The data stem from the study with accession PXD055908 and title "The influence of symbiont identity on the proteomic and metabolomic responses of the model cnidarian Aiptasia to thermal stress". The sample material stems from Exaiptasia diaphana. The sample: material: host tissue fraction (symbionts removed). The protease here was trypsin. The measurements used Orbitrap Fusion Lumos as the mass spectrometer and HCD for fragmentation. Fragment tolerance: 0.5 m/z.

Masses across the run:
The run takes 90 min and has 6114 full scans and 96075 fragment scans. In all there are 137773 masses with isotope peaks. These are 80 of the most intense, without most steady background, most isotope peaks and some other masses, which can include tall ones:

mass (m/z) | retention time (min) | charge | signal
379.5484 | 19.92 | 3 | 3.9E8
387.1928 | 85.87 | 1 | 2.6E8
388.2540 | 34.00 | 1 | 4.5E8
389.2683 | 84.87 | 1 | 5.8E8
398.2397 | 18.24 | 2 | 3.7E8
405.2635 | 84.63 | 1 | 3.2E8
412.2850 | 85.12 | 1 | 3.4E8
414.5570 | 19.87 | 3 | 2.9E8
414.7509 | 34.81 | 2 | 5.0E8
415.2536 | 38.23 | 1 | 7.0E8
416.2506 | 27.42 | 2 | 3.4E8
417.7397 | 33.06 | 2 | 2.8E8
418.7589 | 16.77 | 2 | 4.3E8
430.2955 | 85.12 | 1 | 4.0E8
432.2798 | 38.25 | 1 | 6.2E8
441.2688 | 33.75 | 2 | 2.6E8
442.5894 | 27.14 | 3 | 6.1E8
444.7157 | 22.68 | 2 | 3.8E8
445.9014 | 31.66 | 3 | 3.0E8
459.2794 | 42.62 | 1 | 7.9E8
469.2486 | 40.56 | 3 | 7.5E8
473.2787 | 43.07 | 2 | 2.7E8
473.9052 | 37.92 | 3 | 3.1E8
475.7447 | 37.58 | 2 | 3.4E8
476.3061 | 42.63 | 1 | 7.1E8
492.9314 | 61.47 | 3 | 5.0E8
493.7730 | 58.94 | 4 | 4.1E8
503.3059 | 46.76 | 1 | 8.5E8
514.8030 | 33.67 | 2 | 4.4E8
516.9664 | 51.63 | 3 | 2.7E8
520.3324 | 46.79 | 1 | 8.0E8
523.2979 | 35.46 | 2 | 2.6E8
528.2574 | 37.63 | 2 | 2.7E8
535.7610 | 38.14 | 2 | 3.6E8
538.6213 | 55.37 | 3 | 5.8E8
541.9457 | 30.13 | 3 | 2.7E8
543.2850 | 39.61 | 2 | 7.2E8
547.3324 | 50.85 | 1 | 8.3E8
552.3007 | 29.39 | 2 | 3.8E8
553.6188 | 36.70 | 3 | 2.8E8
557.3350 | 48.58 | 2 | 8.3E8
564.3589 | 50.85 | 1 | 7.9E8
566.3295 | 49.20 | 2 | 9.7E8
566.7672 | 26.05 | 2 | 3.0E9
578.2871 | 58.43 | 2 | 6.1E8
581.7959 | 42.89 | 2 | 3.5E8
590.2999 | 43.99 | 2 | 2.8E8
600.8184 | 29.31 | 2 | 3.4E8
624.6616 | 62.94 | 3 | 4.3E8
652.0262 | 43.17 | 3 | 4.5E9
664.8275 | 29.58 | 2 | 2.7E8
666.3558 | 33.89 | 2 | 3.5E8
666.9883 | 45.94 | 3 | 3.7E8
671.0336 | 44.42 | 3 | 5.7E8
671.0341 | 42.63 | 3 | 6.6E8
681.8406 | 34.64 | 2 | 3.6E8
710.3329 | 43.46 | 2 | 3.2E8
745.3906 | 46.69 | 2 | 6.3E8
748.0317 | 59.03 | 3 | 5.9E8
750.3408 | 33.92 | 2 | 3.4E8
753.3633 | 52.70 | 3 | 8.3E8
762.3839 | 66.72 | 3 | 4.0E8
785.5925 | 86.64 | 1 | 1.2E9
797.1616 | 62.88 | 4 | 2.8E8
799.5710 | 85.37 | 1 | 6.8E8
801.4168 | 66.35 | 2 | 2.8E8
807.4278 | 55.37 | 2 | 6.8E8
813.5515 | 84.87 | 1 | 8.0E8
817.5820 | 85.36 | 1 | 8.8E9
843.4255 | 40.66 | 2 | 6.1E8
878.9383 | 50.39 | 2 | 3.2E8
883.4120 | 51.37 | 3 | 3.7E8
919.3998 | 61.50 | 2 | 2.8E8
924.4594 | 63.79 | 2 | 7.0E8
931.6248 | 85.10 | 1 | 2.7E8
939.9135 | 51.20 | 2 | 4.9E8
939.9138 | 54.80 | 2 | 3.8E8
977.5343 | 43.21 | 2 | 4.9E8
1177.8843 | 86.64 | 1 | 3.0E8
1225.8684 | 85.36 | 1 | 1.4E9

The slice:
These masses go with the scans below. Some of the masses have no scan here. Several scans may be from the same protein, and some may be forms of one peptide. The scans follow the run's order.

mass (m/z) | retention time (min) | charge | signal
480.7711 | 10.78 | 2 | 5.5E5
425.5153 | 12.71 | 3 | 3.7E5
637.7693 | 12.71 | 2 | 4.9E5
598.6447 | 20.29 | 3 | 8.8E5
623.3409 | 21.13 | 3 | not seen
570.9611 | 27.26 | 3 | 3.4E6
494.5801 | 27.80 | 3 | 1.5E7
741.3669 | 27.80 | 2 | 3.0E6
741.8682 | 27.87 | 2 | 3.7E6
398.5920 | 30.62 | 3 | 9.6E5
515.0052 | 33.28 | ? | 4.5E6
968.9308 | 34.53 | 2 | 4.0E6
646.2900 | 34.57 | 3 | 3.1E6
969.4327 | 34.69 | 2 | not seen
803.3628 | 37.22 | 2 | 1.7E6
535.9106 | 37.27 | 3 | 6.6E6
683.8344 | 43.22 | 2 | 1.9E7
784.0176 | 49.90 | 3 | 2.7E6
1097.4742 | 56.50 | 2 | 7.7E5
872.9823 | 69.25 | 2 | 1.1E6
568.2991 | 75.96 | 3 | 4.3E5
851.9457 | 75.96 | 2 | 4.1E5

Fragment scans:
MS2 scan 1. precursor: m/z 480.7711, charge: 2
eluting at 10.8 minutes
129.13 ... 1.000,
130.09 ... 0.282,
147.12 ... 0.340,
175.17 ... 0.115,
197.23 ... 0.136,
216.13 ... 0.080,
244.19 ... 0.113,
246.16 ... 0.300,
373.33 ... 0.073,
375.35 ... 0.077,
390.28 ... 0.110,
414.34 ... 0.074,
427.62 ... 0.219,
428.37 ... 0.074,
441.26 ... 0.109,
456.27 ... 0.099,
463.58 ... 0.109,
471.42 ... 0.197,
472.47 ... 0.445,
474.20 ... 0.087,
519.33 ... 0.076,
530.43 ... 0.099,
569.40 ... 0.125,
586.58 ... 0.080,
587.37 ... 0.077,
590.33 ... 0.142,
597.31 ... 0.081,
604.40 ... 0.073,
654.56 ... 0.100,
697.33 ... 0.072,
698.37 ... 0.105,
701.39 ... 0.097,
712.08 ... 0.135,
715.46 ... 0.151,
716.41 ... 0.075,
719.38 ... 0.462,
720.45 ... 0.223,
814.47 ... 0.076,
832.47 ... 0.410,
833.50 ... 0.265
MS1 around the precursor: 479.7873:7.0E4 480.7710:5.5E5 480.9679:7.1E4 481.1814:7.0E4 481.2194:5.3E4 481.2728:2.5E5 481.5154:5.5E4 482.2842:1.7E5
Peak identities: 147.12 y1, 246.16 y2, 375.35 y3, 590.33 y5, 719.38 y6, 832.47 y7, 715.46 b6, 129.13 y1-18, 701.39 y6-18, 569.40 b5-17, 697.33 b6-18, 698.37 b6-17, 716.41 b6 M+1, 720.45 y6 M+1, 833.50 y7 M+1
Leading candidate: KIENTEVK (0.99)
Source protein: Peptidyl-prolyl cis-trans isomerase (A0A913XHC6)

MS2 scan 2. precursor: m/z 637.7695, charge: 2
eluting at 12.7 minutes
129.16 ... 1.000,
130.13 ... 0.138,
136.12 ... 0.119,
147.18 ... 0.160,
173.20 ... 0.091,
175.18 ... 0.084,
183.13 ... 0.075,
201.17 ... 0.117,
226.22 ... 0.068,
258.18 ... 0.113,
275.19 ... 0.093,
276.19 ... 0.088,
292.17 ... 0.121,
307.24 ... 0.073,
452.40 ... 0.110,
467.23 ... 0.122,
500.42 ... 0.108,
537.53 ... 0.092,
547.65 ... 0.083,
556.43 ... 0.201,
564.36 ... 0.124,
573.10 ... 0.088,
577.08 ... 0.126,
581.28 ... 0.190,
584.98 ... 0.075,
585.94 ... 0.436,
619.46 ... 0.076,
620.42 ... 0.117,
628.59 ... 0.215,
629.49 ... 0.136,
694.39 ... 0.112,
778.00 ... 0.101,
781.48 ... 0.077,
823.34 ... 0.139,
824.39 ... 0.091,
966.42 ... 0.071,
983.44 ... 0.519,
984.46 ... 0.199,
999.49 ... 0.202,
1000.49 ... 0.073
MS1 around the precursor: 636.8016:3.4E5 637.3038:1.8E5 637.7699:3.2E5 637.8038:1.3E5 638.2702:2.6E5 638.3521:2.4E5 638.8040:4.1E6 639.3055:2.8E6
Peak identities: 147.18 y1, 307.24 y2, 467.23 y3, 823.34 y6, 983.44 y7, 556.43 y8^2, 292.17 b2, 452.40 b3, 129.16 y1-18, 966.42 y7-17, 275.19 b2-17, 581.28 y4 or b4, 694.39 y5 or b5, 824.39 y6 M+1, 984.46 y7 M+1
Leading candidate: YKC(cam)EINC(cam)C(cam)K (0.99)
Source protein: UPAR/Ly6 domain-containing protein (A0A913WUV1)

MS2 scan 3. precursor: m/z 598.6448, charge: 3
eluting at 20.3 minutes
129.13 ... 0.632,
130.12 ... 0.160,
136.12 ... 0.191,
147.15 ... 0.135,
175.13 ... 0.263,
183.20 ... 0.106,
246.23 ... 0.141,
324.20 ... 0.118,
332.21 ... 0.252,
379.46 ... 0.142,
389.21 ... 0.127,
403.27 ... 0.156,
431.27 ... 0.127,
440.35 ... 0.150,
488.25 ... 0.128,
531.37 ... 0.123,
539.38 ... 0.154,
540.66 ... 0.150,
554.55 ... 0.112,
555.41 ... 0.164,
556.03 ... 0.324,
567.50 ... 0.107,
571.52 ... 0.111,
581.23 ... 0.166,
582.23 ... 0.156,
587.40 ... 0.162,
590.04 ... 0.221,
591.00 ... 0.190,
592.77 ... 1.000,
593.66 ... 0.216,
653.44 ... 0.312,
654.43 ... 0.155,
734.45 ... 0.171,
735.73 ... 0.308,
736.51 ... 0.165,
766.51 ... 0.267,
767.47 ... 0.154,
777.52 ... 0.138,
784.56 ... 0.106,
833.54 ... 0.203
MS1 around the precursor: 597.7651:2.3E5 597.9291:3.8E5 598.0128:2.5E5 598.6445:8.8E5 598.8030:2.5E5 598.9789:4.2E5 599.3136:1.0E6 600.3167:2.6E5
Peak identities: 147.15 y1, 389.21 y3, 488.25 y4, 587.40 y5, 567.50 y10^2, 556.03 y15^3, 653.44 b12^2, 129.13 y1-18, 833.54 y7 or y15^2, 592.77 parent-18^3
Leading candidate: KVC(cam)DGTDKGFVVVNQK (0.90)
Source protein: Chaperonin (A0A913X6G3)

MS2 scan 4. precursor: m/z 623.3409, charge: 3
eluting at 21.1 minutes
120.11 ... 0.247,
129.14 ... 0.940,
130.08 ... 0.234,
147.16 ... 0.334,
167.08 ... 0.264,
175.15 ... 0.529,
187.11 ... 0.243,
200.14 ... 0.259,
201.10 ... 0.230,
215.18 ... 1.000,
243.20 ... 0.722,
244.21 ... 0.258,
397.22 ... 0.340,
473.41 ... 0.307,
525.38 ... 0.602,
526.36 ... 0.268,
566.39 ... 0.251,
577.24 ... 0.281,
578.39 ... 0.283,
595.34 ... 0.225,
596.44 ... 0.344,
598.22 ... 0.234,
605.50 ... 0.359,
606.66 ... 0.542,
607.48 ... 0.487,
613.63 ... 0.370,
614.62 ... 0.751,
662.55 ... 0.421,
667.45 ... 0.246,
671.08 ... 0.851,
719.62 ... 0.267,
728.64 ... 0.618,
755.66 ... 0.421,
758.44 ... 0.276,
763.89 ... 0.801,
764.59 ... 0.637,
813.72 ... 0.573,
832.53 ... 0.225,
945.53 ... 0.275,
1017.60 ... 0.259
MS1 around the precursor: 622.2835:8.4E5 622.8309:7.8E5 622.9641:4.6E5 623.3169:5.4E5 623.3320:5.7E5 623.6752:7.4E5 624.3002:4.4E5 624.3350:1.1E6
Peak identities: 175.15 y1, 578.39 y11^2, 606.66 y12^2, 671.08 y13^2, 728.64 y14^2, 763.89 y15^2, 813.72 y16^2, 243.20 b2, 614.62 b13^2, 719.62 y14-18^2, 605.50 b13-18^2, 215.18 a2
Leading candidate: ELVADQGGASTVVRPGRR (0.90)
Source protein: Uncharacterized protein (A0A913Y1A4)

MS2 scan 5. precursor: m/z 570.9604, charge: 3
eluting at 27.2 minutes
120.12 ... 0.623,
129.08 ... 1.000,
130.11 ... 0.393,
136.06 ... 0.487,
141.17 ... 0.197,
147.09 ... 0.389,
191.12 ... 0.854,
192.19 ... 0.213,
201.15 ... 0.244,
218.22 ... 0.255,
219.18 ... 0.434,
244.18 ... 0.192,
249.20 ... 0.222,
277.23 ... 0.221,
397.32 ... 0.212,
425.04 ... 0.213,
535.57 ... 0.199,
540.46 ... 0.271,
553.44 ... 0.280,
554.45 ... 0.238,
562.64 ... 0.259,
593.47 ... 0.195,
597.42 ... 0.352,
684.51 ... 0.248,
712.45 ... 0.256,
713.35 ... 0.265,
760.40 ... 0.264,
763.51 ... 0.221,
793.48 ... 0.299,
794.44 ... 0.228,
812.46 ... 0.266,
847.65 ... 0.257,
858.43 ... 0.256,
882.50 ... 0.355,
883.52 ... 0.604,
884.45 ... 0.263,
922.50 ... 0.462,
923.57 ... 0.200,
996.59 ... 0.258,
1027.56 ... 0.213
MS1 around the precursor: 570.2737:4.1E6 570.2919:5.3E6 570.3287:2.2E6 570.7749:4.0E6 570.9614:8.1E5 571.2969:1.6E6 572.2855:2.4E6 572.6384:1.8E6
Peak identities: 147.09 y1, 397.32 y3, 597.42 y5, 760.40 y6, 847.65 y7, 763.51 b7, 593.47 b11^2, 129.08 y1-18, 136.06 imm Y
Leading candidate: TKIYAEGTSYAEHLK (0.99)
Source protein: UPAR/Ly6 domain-containing protein (A0A913WUV1)

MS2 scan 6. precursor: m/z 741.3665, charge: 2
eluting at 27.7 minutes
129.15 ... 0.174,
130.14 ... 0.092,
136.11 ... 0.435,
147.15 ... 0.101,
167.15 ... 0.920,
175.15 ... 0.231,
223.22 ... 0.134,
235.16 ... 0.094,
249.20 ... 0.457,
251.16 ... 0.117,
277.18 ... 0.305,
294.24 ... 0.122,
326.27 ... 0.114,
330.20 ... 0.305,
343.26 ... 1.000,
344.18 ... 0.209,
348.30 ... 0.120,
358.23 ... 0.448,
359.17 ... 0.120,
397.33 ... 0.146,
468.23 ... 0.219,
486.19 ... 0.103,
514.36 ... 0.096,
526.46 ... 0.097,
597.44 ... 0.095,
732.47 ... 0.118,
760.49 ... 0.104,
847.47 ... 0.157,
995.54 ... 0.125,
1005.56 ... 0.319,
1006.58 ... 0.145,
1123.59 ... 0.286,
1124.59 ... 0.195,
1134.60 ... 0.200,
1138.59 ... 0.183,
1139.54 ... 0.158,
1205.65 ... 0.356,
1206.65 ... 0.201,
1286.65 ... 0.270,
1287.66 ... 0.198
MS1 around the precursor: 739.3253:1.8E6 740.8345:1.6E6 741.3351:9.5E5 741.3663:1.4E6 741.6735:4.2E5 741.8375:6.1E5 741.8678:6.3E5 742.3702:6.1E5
Relative to scan 5, this peptide measures about 229.14 Da lighter. Recurring here: that scan's y1, y3, y5, y6 and y7.
Peak identities: 147.15 y1, 397.33 y3, 526.46 y4, 597.44 y5, 760.49 y6, 847.47 y7, 1005.56 y9, 1134.60 y10, 1205.65 y11, 277.18 b2, 348.30 b3, 129.15 y1-18, 330.20 b3-18, 249.20 a2, 732.47 parent-18^2, 136.11 imm Y, 1006.58 y9 M+1, 1206.65 y11 M+1
Leading candidate: IYAEGTSYAEHLK (0.99)
Source protein: UPAR/Ly6 domain-containing protein (A0A913WUV1)

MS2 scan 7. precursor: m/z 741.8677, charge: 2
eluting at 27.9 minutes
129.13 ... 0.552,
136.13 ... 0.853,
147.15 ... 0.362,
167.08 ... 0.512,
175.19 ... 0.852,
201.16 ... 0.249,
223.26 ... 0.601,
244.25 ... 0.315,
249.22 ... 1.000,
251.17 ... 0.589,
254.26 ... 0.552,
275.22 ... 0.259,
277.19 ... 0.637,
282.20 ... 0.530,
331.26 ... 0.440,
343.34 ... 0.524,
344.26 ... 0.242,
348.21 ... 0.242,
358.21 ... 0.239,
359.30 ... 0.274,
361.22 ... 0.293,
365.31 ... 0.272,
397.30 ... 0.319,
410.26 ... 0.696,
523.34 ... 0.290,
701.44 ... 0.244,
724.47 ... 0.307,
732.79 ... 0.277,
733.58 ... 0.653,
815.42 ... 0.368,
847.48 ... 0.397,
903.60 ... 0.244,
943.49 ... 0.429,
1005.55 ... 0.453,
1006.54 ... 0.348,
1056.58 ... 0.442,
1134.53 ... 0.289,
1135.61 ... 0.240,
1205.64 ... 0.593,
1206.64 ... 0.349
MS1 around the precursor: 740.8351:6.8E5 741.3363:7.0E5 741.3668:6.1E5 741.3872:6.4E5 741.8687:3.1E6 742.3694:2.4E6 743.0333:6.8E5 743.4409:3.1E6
Peak identities: 147.15 y1, 397.30 y3, 847.48 y7, 1005.55 y9, 1134.53 y10, 1205.64 y11, 277.19 b2, 348.21 b3, 129.13 y1-18, 249.22 a2, 136.13 imm Y, 1006.54 y9 M+1, 1135.61 y10 M+1, 1206.64 y11 M+1
Leading candidate: IYAEGTSYAEHLK isolated at M+1 (0.99)
Source protein: UPAR/Ly6 domain-containing protein (A0A913WUV1)

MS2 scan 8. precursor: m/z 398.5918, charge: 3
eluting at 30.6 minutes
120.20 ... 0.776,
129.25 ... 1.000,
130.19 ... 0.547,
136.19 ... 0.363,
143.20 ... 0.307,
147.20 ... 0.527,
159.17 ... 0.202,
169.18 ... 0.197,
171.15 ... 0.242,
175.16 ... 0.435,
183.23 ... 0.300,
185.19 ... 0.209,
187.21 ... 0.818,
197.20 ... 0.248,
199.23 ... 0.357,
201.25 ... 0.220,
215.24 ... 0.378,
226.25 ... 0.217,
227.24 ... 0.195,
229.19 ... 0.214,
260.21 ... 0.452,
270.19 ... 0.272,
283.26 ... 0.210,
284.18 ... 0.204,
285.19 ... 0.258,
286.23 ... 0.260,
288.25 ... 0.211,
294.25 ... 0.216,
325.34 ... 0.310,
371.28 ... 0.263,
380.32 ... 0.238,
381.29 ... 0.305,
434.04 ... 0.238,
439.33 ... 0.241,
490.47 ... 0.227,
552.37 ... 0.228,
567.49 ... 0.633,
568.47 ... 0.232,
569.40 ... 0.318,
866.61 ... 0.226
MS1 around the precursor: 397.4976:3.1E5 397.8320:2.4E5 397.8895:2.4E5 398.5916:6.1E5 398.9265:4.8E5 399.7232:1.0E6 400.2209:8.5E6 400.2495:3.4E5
Peak identities: 147.20 y1, 260.21 y2, 567.49 y5, 866.61 y8, 434.04 y8^2, 490.47 y9^2, 215.24 b2, 129.25 y1-18, 197.20 b2-18, 187.21 a2, 568.47 y5 M+1
Leading candidate: ITLGNKPPLIK (0.99)
Source protein: Uncharacterized protein (A0A913X2B3)

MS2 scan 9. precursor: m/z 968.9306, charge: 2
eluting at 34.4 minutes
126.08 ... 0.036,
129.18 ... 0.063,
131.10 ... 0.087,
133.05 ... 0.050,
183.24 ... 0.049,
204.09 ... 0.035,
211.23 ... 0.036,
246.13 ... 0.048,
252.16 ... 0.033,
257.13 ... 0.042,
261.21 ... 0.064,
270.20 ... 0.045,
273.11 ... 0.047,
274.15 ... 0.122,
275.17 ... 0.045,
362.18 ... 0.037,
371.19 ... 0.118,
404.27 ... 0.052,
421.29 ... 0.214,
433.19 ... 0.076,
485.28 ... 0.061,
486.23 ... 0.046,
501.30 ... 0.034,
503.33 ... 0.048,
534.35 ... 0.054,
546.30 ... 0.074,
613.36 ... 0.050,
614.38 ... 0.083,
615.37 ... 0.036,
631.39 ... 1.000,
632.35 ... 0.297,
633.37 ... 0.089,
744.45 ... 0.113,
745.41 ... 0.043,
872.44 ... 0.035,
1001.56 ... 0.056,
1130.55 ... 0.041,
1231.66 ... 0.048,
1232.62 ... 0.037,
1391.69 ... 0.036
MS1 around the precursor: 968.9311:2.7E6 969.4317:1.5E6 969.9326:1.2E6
Peak identities: 261.21 y2, 421.29 y3, 534.35 y4, 631.39 y5, 744.45 y6, 872.44 y7, 1001.56 y8, 501.30 y8^2, 1130.55 y9, 1231.66 y10, 1391.69 y11, 274.15 b2, 546.30 b5, 129.18 y1-18, 404.27 y3-17, 613.36 y5-18, 614.38 y5-17, 257.13 b2-17, 246.13 a2, 615.37 y5-17 M+1, 632.35 y5 M+1, 745.41 y6 M+1, 1232.62 y10 M+1
Leading candidate: LC(cam)SNAC(cam)TEEQIPLC(cam)NK (0.99)
Source protein: UPAR/Ly6 domain-containing protein (A0A913WUV1)

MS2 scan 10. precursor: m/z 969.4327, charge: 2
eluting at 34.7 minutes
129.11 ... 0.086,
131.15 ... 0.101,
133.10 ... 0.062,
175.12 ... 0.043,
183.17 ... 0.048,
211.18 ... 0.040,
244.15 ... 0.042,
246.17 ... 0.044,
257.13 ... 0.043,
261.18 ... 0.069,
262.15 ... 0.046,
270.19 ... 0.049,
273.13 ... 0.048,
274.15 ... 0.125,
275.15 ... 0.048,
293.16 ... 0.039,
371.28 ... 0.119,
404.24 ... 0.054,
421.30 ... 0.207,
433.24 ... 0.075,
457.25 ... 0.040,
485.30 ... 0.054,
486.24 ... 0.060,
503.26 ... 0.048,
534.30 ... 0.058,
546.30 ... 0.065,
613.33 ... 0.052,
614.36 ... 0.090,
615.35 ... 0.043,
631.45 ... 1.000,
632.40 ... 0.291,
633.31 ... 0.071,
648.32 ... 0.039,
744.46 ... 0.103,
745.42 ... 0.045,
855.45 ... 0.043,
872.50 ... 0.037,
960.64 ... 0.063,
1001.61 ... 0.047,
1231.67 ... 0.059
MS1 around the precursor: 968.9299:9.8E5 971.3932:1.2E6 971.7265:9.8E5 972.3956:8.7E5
Peak identities: 261.18 y2, 421.30 y3, 534.30 y4, 631.45 y5, 744.46 y6, 872.50 y7, 1001.61 y8, 1231.67 y10, 274.15 b2, 546.30 b5, 129.11 y1-18, 244.15 y2-17, 404.24 y3-17, 613.33 y5-18, 614.36 y5-17, 855.45 y7-17, 257.13 b2-17, 457.25 b4-18, 246.17 a2, 615.35 y5-17 M+1, 632.40 y5 M+1, 745.42 y6 M+1
Leading candidate: LC(cam)SNAC(cam)TEEQIPLC(cam)NK isolated at M+1 (0.99)
Source protein: UPAR/Ly6 domain-containing protein (A0A913WUV1)

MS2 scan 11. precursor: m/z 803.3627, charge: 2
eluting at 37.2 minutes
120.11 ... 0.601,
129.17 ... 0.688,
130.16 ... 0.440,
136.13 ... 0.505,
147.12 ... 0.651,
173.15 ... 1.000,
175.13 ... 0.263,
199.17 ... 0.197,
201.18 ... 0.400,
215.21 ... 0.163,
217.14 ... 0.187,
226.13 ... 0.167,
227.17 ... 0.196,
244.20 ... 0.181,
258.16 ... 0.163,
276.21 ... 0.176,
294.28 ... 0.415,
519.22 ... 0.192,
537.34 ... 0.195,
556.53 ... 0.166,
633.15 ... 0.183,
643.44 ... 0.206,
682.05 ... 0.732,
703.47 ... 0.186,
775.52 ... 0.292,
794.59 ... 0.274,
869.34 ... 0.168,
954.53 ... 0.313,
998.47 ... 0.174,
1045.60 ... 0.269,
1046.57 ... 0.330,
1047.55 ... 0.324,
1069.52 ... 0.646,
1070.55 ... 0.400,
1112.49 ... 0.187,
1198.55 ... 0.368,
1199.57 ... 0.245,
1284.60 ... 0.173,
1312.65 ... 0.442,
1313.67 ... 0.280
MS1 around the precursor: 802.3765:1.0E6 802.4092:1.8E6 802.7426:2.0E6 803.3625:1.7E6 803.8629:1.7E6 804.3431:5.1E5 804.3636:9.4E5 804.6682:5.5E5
Peak identities: 147.12 y1, 294.28 y2, 537.34 y4, 1070.55 y8, 703.47 y11^2, 201.18 b2, 954.53 b8, 1069.52 b9, 1198.55 b10, 1312.65 b11, 129.17 y1-18, 276.21 y2-18, 173.15 a2, 1284.60 a11, 519.22 y4-18 or b5-17, 794.59 parent-18^2, 120.11 imm F, 136.13 imm Y, 1199.57 b10 M+1, 1313.67 b11 M+1
Leading candidate: SIYGDRFDDENFK (0.99)
Source protein: Peptidyl-prolyl cis-trans isomerase (A0A913XHC6)

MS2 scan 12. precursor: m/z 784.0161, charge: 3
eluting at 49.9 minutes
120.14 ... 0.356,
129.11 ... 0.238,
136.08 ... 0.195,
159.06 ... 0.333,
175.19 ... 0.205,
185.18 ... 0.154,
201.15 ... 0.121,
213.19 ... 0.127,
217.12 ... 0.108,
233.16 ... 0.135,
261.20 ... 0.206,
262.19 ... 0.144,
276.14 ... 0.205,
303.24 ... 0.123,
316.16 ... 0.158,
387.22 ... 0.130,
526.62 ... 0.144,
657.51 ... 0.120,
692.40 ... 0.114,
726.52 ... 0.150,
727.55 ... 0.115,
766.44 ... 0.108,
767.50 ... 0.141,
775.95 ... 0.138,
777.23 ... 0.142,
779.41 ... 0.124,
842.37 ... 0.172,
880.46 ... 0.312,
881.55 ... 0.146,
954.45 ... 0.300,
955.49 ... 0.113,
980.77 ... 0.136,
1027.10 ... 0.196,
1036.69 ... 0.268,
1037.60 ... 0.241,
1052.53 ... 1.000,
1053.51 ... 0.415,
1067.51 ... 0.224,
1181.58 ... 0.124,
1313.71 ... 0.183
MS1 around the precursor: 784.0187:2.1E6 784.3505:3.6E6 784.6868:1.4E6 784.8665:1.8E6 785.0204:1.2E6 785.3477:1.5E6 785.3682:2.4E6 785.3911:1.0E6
Peak identities: 175.19 y1, 303.24 y2, 692.40 y5, 779.41 y6, 880.46 y7, 1036.69 y9, 1313.71 y12, 657.51 y12^2, 980.77 y17^2, 120.14 imm F, 136.08 imm Y, 881.55 y7 M+1
Leading candidate: FNENDC(cam)QEGGYGVTSFLEKR (0.99)
Source protein: Uncharacterized protein (A0A913YQ50)

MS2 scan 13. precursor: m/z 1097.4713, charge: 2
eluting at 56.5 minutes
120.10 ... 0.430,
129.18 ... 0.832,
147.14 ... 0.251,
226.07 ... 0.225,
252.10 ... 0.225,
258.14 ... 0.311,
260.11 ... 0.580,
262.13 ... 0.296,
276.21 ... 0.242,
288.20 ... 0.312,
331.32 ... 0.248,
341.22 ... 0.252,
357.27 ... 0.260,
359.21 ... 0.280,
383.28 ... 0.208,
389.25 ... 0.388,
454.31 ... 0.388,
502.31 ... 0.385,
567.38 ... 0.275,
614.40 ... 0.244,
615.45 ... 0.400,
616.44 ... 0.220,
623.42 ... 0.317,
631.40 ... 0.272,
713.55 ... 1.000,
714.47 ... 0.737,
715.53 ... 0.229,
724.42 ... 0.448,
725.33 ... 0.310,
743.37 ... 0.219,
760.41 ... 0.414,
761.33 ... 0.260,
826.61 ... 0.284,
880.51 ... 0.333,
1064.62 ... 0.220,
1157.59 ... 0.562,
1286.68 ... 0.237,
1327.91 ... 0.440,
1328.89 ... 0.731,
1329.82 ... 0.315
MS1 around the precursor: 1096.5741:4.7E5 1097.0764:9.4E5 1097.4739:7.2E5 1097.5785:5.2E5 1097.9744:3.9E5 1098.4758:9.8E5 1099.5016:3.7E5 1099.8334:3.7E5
Against scan 12, the neutral mass is about 156.10 Da lighter. Shifted by that mass: that scan's y2 to 147.14 (y1 here), y6 to 623.42 (y5 here), y7 to 724.42 (y6 here), y9 to 880.51 (y8 here), y12 to 1157.59 (y11 here).
Peak identities: 147.14 y1, 276.21 y2, 389.25 y3, 623.42 y5, 724.42 y6, 880.51 y8, 1157.59 y11, 1286.68 y12, 262.13 b2, 129.18 y1-18, 258.14 y2-18
Leading candidate: FNENDC(cam)QEGGYGVTSFLEK (0.99)
Source protein: Uncharacterized protein (A0A913YQ50)

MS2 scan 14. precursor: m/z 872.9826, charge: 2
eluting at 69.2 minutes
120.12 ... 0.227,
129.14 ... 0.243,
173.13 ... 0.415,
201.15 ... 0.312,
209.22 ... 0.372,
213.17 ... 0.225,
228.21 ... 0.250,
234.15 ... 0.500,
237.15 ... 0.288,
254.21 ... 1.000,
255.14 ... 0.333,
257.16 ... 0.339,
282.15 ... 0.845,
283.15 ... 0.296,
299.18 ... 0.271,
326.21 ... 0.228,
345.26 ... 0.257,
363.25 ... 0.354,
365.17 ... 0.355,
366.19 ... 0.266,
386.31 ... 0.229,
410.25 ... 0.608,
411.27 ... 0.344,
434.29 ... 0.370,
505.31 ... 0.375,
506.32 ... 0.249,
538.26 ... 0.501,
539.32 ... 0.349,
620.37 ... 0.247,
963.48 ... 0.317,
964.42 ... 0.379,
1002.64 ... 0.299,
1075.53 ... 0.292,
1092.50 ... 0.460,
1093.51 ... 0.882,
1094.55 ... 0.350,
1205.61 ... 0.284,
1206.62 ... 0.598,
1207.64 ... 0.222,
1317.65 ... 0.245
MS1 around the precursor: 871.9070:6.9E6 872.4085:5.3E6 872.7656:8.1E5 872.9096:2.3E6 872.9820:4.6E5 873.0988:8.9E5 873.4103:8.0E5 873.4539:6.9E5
Peak identities: 386.31 y3, 1002.64 y9, 201.15 b2, 282.15 b3-18, 173.13 a2, 120.12 imm F
Leading candidate: SIVNDTIASFVVLPNR (0.60); another sequence or form (0.40)
Source protein: Uncharacterized protein (A0A913X2B3), if the peptide is right

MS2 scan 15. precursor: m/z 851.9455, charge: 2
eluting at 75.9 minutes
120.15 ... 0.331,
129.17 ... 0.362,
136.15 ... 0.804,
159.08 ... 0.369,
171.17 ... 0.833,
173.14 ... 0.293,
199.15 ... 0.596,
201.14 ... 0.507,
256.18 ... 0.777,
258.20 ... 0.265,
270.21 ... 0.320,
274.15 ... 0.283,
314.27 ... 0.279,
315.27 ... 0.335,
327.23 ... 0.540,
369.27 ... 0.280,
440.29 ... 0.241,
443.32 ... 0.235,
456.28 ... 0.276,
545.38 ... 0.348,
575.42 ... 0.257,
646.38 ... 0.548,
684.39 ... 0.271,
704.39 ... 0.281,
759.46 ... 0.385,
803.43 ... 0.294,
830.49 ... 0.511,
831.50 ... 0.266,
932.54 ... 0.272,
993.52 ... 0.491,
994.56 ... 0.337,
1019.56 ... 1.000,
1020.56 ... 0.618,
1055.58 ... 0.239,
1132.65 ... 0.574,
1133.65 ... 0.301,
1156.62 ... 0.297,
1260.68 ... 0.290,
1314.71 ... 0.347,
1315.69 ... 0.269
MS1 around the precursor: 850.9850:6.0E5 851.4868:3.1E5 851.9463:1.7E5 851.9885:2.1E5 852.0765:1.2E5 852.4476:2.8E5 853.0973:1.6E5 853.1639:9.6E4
Peak identities: 575.42 y5, 704.39 y6, 803.43 y7, 932.54 y8, 1019.56 y9, 1132.65 y10, 1260.68 y11, 201.14 b2, 314.27 b3, 443.32 b4, 684.39 b6, 173.14 a2, 1020.56 y9 M+1, 1133.65 y10 M+1
Leading candidate: SLLEQLSEVESEIAR (0.99)
Source protein: DH domain-containing protein (A0A913XGQ4)

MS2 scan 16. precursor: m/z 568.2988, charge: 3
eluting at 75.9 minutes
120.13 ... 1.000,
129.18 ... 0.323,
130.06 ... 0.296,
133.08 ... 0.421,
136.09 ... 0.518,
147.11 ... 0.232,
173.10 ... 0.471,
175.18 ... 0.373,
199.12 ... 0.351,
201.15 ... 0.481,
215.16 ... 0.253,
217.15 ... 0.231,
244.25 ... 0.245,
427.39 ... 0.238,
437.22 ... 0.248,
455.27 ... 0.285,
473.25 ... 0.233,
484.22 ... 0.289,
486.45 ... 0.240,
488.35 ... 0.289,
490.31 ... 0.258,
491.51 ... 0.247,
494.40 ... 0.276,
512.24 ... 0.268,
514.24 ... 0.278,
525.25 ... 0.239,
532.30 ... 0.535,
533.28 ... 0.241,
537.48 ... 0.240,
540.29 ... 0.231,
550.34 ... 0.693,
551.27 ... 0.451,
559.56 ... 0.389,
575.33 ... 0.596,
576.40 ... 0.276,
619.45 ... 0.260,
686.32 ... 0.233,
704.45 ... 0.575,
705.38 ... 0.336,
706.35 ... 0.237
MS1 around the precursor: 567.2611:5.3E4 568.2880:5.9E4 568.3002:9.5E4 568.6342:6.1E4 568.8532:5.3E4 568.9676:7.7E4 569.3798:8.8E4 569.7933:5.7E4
Same neutral mass as scan 15, in a different charge state and at about the same time. The peaks in common include that scan's b2, y5 and y6.
Peak identities: 175.18 y1, 488.35 y4, 575.33 y5, 704.45 y6, 201.15 b2, 173.10 a2, 686.32 y6-18 or y12-18^2, 576.40 y5 M+1, 705.38 y6 M+1
Leading candidate: SLLEQLSEVESEIAR (0.90)
Source protein: DH domain-containing protein (A0A913XGQ4)

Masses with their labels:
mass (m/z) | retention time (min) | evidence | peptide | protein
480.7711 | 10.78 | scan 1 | KIENTEVK | Peptidyl-prolyl cis-trans isomerase (A0A913XHC6)
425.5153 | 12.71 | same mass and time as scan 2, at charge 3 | YKC(cam)EINC(cam)C(cam)K | UPAR/Ly6 domain-containing protein (A0A913WUV1)
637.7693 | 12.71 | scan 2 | YKC(cam)EINC(cam)C(cam)K | UPAR/Ly6 domain-containing protein (A0A913WUV1)
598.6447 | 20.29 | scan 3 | KVC(cam)DGTDKGFVVVNQK | Chaperonin (A0A913X6G3)
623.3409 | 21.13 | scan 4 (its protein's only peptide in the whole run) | ELVADQGGASTVVRPGRR | Uncharacterized protein (A0A913Y1A4) (rests on one peptide)
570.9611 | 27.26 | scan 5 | TKIYAEGTSYAEHLK | UPAR/Ly6 domain-containing protein (A0A913WUV1)
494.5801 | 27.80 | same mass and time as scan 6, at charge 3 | IYAEGTSYAEHLK | UPAR/Ly6 domain-containing protein (A0A913WUV1)
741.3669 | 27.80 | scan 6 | IYAEGTSYAEHLK | UPAR/Ly6 domain-containing protein (A0A913WUV1)
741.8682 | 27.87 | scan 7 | IYAEGTSYAEHLK isolated at M+1 | UPAR/Ly6 domain-containing protein (A0A913WUV1)
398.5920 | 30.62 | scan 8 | ITLGNKPPLIK | Uncharacterized protein (A0A913X2B3)
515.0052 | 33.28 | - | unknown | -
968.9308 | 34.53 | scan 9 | LC(cam)SNAC(cam)TEEQIPLC(cam)NK | UPAR/Ly6 domain-containing protein (A0A913WUV1)
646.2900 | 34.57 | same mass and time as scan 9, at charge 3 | LC(cam)SNAC(cam)TEEQIPLC(cam)NK | UPAR/Ly6 domain-containing protein (A0A913WUV1)
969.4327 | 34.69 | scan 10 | LC(cam)SNAC(cam)TEEQIPLC(cam)NK isolated at M+1 | UPAR/Ly6 domain-containing protein (A0A913WUV1)
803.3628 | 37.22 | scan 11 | SIYGDRFDDENFK | Peptidyl-prolyl cis-trans isomerase (A0A913XHC6)
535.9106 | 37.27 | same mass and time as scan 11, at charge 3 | SIYGDRFDDENFK | Peptidyl-prolyl cis-trans isomerase (A0A913XHC6)
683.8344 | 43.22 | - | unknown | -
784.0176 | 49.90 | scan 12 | FNENDC(cam)QEGGYGVTSFLEKR | Uncharacterized protein (A0A913YQ50)
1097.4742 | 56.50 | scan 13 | FNENDC(cam)QEGGYGVTSFLEK | Uncharacterized protein (A0A913YQ50)
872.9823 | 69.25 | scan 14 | SIVNDTIASFVVLPNR (uncertain) | Uncharacterized protein (A0A913X2B3), if the peptide is right
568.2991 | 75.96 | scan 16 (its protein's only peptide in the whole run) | SLLEQLSEVESEIAR | DH domain-containing protein (A0A913XGQ4) (rests on one peptide)
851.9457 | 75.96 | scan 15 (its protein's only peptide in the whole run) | SLLEQLSEVESEIAR | DH domain-containing protein (A0A913XGQ4) (rests on one peptide)

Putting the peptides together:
- Scans 1 and 11: 2 peptides of Peptidyl-prolyl cis-trans isomerase (A0A913XHC6). These scans cover residues 123-135 and 187-194 of its 224 residues.
- Scans 2, 5, 6, 7, 9 and 10: 4 peptides of UPAR/Ly6 domain-containing protein (A0A913WUV1). These scans cover residues 56-86 and 93-101 of its 130 residues.
- Scans 12 and 13: 2 peptides of Uncharacterized protein (A0A913YQ50). These scans cover residues 129-148 of its 157 residues.